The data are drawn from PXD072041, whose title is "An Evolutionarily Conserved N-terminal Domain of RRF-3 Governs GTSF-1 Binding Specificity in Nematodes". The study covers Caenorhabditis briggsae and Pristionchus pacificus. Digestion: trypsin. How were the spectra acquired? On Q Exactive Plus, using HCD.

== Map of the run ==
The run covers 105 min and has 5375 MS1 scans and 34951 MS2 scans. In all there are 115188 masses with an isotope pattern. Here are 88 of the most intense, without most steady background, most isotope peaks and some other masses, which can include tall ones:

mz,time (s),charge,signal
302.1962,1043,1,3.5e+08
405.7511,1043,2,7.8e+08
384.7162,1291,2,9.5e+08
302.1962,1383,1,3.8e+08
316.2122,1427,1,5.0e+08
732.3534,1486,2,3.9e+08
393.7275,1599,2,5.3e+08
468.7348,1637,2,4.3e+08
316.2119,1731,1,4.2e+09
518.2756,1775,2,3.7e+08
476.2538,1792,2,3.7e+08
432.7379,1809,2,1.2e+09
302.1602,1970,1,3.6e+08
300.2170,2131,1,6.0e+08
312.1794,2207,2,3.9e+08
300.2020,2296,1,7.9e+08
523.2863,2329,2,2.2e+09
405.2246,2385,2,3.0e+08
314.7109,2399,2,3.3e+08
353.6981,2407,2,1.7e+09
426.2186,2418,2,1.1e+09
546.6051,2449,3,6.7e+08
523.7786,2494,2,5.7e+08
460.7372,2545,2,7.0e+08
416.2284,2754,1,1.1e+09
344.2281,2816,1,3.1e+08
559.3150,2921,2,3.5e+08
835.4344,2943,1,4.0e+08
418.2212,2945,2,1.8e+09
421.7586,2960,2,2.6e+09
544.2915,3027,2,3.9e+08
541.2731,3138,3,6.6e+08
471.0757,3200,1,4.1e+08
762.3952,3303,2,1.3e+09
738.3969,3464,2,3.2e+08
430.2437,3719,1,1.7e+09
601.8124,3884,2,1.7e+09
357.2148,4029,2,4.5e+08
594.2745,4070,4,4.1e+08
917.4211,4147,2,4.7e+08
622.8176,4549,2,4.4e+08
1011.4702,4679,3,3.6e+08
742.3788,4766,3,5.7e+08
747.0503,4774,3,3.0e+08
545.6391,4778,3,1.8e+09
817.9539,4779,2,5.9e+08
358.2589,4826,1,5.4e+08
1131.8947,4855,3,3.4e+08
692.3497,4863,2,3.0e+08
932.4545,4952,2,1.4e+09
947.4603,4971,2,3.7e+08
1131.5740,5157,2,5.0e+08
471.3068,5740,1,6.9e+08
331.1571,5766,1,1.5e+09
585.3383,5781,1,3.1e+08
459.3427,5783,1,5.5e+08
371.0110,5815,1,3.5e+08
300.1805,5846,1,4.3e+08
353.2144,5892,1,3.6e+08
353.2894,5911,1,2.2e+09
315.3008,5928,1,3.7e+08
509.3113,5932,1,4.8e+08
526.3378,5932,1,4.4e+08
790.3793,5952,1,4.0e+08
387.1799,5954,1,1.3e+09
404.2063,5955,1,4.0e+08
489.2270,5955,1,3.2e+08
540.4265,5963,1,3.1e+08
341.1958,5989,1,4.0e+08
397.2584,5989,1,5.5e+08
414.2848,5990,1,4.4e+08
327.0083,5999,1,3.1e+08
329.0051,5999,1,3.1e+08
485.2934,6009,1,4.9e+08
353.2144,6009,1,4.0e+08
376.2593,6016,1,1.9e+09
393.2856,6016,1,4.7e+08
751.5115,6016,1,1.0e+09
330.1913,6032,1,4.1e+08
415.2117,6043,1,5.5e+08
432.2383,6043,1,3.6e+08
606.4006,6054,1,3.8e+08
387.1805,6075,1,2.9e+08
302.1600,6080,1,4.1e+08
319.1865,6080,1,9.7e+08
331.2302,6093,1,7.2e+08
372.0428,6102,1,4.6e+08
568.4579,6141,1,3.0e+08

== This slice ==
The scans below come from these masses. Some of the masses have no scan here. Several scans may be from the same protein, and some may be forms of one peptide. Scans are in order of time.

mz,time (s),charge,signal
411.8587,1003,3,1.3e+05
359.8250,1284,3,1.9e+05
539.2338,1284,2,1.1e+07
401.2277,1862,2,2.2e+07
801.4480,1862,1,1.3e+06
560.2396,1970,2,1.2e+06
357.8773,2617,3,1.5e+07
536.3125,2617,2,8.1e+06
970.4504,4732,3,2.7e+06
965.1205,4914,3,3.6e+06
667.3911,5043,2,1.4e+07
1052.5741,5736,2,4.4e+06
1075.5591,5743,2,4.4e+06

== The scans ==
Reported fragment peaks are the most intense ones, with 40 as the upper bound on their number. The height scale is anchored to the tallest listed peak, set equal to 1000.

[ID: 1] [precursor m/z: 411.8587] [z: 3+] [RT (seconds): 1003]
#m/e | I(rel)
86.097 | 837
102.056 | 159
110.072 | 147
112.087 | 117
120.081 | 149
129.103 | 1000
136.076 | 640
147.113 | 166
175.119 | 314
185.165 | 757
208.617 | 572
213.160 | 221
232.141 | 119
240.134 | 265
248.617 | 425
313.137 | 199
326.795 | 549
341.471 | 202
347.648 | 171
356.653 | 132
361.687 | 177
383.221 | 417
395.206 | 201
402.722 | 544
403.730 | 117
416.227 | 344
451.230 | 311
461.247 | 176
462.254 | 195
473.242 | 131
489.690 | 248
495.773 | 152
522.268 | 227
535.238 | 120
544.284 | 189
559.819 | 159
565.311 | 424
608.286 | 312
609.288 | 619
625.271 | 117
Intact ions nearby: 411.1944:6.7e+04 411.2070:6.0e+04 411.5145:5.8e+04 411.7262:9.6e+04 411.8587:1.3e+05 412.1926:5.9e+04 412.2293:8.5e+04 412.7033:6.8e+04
Possible peptides: {"RHSDESAFER": "99%"}
From: Uncharacterized protein (WBGene00104946, A0A8R1YFW3, Pristionchus pacificus)
Peak identities: 102.056: immonium E, 110.072: immonium H, 112.087: immonium R-NH3, 120.081: immonium F, 175.119: y1, 248.617: b4²⁺, 313.137: b5²⁺, 347.648: b6-H2O²⁺, 356.653: b6²⁺, 451.230: y3, 522.268: y4, 625.271: b5

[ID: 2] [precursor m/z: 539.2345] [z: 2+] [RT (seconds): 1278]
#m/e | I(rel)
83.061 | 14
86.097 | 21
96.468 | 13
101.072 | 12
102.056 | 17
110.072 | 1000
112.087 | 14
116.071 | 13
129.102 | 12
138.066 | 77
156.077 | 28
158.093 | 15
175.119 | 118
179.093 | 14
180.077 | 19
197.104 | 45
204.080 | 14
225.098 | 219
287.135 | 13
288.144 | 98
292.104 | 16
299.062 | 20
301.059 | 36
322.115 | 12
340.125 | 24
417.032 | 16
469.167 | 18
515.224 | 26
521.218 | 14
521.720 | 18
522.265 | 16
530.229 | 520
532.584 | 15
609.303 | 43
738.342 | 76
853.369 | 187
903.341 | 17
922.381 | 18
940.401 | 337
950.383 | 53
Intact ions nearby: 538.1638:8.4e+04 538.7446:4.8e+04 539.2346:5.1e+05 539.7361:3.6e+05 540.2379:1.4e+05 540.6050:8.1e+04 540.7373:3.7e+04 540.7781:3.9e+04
Relative to scan 1, this peptide measures about 156.10 Da lighter. Recurring here: scan 1's y1 and y4. Shifted by that mass: that scan's b5 to 469.167 (b4 here).
Possible peptides: {"HSDESAFER": "99%"}
From: Uncharacterized protein (WBGene00104946, A0A8R1YFW3, Pristionchus pacificus)
Peak identities: 102.056: immonium E, 110.072: immonium H, 112.087: immonium R-NH3, 158.093: y1-NH3, 175.119: y1, 197.104: a2, 225.098: b2, 287.135: y2-NH3, 322.115: b3-H2O, 340.125: b3, 469.167: b4, 522.265: y4, 530.229: parent-H2O²⁺, 609.303: y5, 738.342: y6, 853.369: y7, 903.341: b8, 922.381: y8-H2O, 940.401: y8

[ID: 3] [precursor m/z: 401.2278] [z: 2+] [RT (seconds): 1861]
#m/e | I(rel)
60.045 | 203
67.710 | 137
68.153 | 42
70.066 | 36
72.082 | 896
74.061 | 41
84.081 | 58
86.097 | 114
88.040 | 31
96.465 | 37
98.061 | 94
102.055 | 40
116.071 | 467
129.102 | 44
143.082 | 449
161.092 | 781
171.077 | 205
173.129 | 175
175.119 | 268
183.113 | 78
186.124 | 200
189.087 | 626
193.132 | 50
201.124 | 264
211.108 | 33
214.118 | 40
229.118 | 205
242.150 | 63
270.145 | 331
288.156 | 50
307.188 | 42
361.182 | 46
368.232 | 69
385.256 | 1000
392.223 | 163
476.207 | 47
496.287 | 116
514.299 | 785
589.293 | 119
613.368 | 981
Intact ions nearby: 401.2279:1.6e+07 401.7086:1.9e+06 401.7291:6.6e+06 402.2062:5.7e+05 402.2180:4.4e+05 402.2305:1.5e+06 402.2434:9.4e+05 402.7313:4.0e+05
Possible peptides: {"STVEPLR": "90%"}
From: Uncharacterized protein (WBGene00104946, A0A8R1YFW3, Pristionchus pacificus)
Peak identities: 60.045: a1, 70.066: immonium P, 72.082: immonium V, 74.061: immonium T, 86.097: immonium L/I, 102.055: immonium E, 161.092: a2, 171.077: b2-H2O, 173.129: TV-CO internal, 175.119: y1, 183.113: TV-H2O internal, 189.087: b2, 201.124: TV internal, 211.108: VE-H2O internal, 229.118: VE internal, 270.145: b3-H2O, 288.156: b3, 307.188: y5²⁺, 368.232: y3-NH3, 385.256: y3, 392.223: parent-H2O²⁺, 496.287: y4-H2O, 514.299: y4, 613.368: y5

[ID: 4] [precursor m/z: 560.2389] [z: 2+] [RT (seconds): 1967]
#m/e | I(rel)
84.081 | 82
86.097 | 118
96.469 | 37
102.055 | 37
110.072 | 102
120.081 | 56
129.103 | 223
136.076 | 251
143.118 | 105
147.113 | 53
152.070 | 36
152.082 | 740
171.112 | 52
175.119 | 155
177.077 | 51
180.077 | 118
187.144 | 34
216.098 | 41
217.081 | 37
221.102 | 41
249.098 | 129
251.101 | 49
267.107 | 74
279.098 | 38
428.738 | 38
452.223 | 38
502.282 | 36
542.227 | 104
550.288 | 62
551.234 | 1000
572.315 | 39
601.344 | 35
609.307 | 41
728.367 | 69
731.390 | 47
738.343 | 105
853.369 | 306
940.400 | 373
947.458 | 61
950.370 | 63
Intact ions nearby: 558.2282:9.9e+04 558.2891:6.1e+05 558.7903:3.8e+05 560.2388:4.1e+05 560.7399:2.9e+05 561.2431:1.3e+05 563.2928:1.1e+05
Relative to scan 2, the neutral mass is about 42.01 Da heavier. Recurring here: scan 2's y1, y6, y7 and y8. Moved by the same mass: scan 2's b2 to 267.107.
Possible peptides: {"[+42.0106]-HSDESAFER": "85%"}
From: Uncharacterized protein (WBGene00104946, A0A8R1YFW3, Pristionchus pacificus)
Peak identities: 102.055: immonium E, 110.072: immonium H, 120.081: immonium F, 152.082: a1, 175.119: y1, 180.077: b1, 217.081: ES internal, 249.098: b2-H2O, 267.107: b2, 551.234: parent-H2O²⁺, 738.343: y6, 853.369: y7, 940.400: y8

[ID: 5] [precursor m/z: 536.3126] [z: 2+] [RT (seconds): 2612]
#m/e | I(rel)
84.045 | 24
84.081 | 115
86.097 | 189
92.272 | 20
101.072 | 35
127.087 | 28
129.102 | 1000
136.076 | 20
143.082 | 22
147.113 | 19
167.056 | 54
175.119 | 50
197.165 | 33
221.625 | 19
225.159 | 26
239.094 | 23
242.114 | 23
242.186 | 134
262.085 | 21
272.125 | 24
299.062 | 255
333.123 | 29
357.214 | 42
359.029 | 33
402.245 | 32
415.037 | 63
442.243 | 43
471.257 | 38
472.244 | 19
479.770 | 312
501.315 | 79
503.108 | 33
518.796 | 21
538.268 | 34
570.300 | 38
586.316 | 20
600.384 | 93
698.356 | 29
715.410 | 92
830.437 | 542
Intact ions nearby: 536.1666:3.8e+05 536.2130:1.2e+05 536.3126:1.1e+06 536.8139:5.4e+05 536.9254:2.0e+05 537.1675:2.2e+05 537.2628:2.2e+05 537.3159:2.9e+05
Possible peptides: {"LKDDVVNIR": "99%"}
From: Uncharacterized protein (WBGene00104946, A0A8R1YFW3, Pristionchus pacificus)
Peak identities: 84.081: immonium K-NH3, 86.097: immonium L/I, 175.119: y1, 225.159: b2-NH3, 242.186: b2, 357.214: b3, 402.245: y3, 471.257: y8-NH3²⁺, 472.244: b4, 479.770: y8²⁺, 501.315: y4, 600.384: y5, 715.410: y6, 830.437: y7

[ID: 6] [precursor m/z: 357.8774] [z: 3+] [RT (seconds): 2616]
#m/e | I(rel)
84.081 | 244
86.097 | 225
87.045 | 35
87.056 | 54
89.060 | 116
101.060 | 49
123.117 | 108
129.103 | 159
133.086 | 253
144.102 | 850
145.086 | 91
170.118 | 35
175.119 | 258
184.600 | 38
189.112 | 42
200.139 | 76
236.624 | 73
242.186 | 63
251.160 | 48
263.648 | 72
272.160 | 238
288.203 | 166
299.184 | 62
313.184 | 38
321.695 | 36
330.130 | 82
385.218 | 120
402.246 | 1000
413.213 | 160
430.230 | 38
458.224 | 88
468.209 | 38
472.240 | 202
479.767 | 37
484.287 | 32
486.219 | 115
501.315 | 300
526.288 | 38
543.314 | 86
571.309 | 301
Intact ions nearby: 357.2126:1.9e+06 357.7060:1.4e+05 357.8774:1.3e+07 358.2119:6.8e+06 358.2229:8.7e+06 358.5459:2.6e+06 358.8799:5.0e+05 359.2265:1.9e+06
Same neutral mass as scan 5, at another charge and at about the same time. Shared peaks include scan 5's b2, b4, y1, y3, y4 and y8²⁺.
Possible peptides: {"LKDDVVNIR": "99%"}
From: Uncharacterized protein (WBGene00104946, A0A8R1YFW3, Pristionchus pacificus)
Peak identities: 84.081: immonium K-NH3, 86.097: immonium L/I, 87.056: immonium N, 175.119: y1, 236.624: b4²⁺, 242.186: b2, 251.160: y4²⁺, 288.203: y2, 313.184: VVN internal, 330.130: DDV internal, 385.218: y3-NH3, 402.246: y3, 458.224: KDDV internal, 472.240: b4, 479.767: y8²⁺, 484.287: y4-NH3, 501.315: y4, 543.314: a5, 571.309: b5

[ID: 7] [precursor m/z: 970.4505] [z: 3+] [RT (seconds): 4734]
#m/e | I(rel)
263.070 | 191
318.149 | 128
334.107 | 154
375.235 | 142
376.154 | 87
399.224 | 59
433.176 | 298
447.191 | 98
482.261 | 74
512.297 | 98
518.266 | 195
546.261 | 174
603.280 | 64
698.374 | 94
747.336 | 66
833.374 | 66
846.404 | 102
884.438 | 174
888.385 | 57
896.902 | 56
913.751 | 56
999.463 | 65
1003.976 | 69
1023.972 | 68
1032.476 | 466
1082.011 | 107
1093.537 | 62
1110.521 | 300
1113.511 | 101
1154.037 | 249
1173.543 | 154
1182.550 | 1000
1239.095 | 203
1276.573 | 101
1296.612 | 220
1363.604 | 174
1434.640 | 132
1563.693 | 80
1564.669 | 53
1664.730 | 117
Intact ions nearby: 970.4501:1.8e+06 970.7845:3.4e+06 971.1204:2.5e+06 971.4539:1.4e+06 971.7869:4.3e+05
Possible peptides: {"VAM[+15.9949]DLGSGVGTLQTEASYNDGEWHSIR": "99%"}
From: Uncharacterized protein (WBGene00104946, A0A8R1YFW3, Pristionchus pacificus)
Peak identities: 263.070: M[+15.9949]D internal, 318.149: b3, 334.107: AM[+15.9949]D internal, 375.235: y3, 376.154: M[+15.9949]DL internal, 433.176: b4, 447.191: AM[+15.9949]DL internal, 482.261: b5-CH4SO, 512.297: y4, 518.266: a5, 546.261: b5, 603.280: b6, 698.374: y5, 747.336: b8, 846.404: b9, 884.438: y7, 888.385: y15-NH3²⁺, 896.902: y15²⁺, 913.751: y25³⁺, 999.463: y8, 1023.972: y18-NH3²⁺, 1032.476: y18²⁺, 1082.011: y19²⁺, 1110.521: y20²⁺, 1113.511: y9, 1154.037: y21²⁺, 1173.543: y22-H2O²⁺, 1182.550: y22²⁺, 1239.095: y23²⁺, 1276.573: y10, 1296.612: y24²⁺, 1363.604: y11, 1434.640: y12, 1563.693: y13, 1664.730: y14

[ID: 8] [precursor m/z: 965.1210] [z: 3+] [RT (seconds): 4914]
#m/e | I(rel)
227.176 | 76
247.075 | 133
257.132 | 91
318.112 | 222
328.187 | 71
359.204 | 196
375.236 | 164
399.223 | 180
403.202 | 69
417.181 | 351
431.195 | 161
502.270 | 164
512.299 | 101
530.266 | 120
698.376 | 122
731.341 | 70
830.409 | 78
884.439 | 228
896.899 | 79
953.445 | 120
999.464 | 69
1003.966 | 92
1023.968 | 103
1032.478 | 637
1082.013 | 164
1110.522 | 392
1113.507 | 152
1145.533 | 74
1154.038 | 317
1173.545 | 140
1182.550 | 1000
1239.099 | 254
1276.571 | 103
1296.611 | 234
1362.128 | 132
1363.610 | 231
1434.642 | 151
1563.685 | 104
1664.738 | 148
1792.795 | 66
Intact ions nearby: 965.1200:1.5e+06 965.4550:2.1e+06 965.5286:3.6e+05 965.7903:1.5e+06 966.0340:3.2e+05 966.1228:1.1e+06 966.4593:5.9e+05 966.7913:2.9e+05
Relative to scan 7, the neutral mass is about 15.99 Da lighter. Shared peaks include that scan's y15²⁺, y18²⁺, y19²⁺, y20²⁺, y21²⁺, y22²⁺, y23²⁺ and y24²⁺. Moved by the same mass: scan 7's b4 to 417.181, b5 to 530.266, b8 to 731.341, b9 to 830.409.
Possible peptides: {"VAMDLGSGVGTLQTEASYNDGEWHSIR": "99%"}
From: Uncharacterized protein (WBGene00104946, A0A8R1YFW3, Pristionchus pacificus)
Peak identities: 247.075: MD internal, 318.112: AMD internal, 375.236: y3, 417.181: b4, 431.195: AMDL internal, 502.270: a5, 512.299: y4, 530.266: b5, 698.376: y5, 731.341: b8, 830.409: b9, 884.439: y7, 896.899: y15²⁺, 953.445: y16²⁺, 999.464: y8, 1003.966: y17²⁺, 1023.968: y18-NH3²⁺, 1032.478: y18²⁺, 1082.013: y19²⁺, 1110.522: y20²⁺, 1113.507: y9, 1145.533: y21-NH3²⁺, 1154.038: y21²⁺, 1173.545: y22-H2O²⁺, 1182.550: y22²⁺, 1239.099: y23²⁺, 1276.571: y10, 1296.611: y24²⁺, 1362.128: y25²⁺, 1363.610: y11, 1434.642: y12, 1563.685: y13, 1664.738: y14, 1792.795: y15

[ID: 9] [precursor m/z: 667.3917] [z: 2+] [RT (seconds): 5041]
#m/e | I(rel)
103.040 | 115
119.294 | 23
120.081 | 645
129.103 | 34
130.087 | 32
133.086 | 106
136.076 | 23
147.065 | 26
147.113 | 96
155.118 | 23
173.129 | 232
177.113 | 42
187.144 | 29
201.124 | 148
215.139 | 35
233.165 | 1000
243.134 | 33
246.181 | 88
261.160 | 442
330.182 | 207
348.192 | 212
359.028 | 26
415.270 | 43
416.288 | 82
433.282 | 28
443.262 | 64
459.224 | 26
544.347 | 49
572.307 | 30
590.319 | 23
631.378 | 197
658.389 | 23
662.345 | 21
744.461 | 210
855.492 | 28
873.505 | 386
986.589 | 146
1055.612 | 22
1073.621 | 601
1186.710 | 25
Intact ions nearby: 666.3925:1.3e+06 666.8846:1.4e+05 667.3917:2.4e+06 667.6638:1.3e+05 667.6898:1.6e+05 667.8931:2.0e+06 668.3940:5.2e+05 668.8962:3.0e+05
Possible peptides: {"FLSIELSQGIVK": "99%"}
From: Uncharacterized protein (WBGene00104946, A0A8R1YFW3, Pristionchus pacificus)
Peak identities: 120.081: immonium F, 129.103: y1-H2O, 130.087: y1-NH3, 147.113: y1, 173.129: LS-CO internal, 201.124: LS internal, 215.139: IE-CO internal, 233.165: a2, 243.134: IE internal, 246.181: y2, 261.160: b2, 330.182: b3-H2O, 348.192: b3, 416.288: y4, 443.262: b4-H2O, 544.347: y5, 572.307: b5-H2O, 590.319: b5, 631.378: y6, 658.389: parent-H2O²⁺, 744.461: y7, 855.492: y8-H2O, 873.505: y8, 986.589: y9, 1055.612: y10-H2O, 1073.621: y10, 1186.710: y11

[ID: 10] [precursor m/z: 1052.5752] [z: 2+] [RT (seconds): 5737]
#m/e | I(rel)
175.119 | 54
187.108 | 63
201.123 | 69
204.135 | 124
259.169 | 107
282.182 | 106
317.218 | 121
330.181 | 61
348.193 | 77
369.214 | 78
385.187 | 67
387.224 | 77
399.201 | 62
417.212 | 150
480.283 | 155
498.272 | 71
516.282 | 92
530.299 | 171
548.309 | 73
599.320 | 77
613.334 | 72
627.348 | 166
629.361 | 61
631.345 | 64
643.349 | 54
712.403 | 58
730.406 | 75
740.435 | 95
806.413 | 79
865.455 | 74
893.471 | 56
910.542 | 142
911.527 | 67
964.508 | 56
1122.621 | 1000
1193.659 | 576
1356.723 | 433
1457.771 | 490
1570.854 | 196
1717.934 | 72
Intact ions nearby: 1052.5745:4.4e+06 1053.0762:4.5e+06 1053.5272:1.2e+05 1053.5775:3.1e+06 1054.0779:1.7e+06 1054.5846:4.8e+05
Possible peptides: {"VSLSFLTYAPDGLLFYLGK": "99%"}
From: Uncharacterized protein (WBGene00104946, A0A8R1YFW3, Pristionchus pacificus)
Peak identities: 187.108: b2, 201.123: SL internal, 204.135: y2, 282.182: b3-H2O, 317.218: y3, 330.181: LSF-H2O internal, 348.193: LSF internal, 369.214: b4-H2O, 387.224: b4, 480.283: y4, 516.282: b5-H2O, 627.348: y5, 629.361: b6-H2O, 643.349: PDGLLF internal, 740.435: y6, 893.471: b8-H2O, 910.542: y8, 964.508: b9-H2O, 1122.621: y10, 1193.659: y11, 1356.723: y12, 1457.771: y13, 1570.854: y14, 1717.934: y15

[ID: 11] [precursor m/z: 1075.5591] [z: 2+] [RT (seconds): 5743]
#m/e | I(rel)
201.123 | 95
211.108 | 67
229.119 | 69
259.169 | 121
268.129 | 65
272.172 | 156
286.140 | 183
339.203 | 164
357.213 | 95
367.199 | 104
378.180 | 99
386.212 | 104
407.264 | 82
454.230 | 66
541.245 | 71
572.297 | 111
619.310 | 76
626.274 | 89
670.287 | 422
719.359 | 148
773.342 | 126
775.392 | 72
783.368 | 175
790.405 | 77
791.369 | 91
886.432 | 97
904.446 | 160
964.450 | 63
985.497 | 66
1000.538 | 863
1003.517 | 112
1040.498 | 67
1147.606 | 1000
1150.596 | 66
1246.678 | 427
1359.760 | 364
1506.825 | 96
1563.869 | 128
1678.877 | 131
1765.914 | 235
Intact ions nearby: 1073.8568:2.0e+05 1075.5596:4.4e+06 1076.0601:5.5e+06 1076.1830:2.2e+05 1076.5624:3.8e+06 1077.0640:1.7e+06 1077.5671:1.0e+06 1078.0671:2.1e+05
Possible peptides: {"EVGVSDGFLVFPLAFWNPR": "99%"}
From: Uncharacterized protein (WBGene00104946, A0A8R1YFW3, Pristionchus pacificus)
Peak identities: 201.123: a2, 211.108: b2-H2O, 229.119: b2, 268.129: b3-H2O, 272.172: y2, 286.140: b3, 367.199: b4-H2O, 386.212: y3, 454.230: b5-H2O, 572.297: y4, 626.274: b7-H2O, 719.359: y5, 773.342: b8-H2O, 790.405: y6, 791.369: b8, 886.432: b9-H2O, 904.446: b9, 985.497: b10-H2O, 1000.538: y8, 1003.517: b10, 1147.606: y9, 1150.596: b11, 1246.678: y10, 1359.760: y11, 1506.825: y12, 1563.869: y13, 1678.877: y14, 1765.914: y15

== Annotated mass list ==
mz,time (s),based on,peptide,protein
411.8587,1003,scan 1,RHSDESAFER,Uncharacterized protein (A0A8R1YFW3)
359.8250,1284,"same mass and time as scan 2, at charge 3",HSDESAFER,Uncharacterized protein (A0A8R1YFW3)
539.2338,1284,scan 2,HSDESAFER,Uncharacterized protein (A0A8R1YFW3)
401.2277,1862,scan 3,STVEPLR,Uncharacterized protein (A0A8R1YFW3)
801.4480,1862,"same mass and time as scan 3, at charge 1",STVEPLR,Uncharacterized protein (A0A8R1YFW3)
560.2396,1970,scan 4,[+42.0106]-HSDESAFER,Uncharacterized protein (A0A8R1YFW3)
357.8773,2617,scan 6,LKDDVVNIR,Uncharacterized protein (A0A8R1YFW3)
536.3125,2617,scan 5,LKDDVVNIR,Uncharacterized protein (A0A8R1YFW3)
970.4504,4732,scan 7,VAM[+15.9949]DLGSGVGTLQTEASYNDGEWHSIR,Uncharacterized protein (A0A8R1YFW3)
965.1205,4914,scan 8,VAMDLGSGVGTLQTEASYNDGEWHSIR,Uncharacterized protein (A0A8R1YFW3)
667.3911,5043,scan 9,FLSIELSQGIVK,Uncharacterized protein (A0A8R1YFW3)
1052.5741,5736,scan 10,VSLSFLTYAPDGLLFYLGK,Uncharacterized protein (A0A8R1YFW3)
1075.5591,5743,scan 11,EVGVSDGFLVFPLAFWNPR,Uncharacterized protein (A0A8R1YFW3)

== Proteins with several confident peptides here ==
- Scans 1, 2, 3, 4, 5, 6, 7, 8, 9, 10 and 11: 8 peptides of Uncharacterized protein (WBGene00104946, A0A8R1YFW3, Pristionchus pacificus). These scans cover residues 2877-2905, 2910-2928, 2932-2970, 3017-3023 and 3031-3039 of its 3682 residues.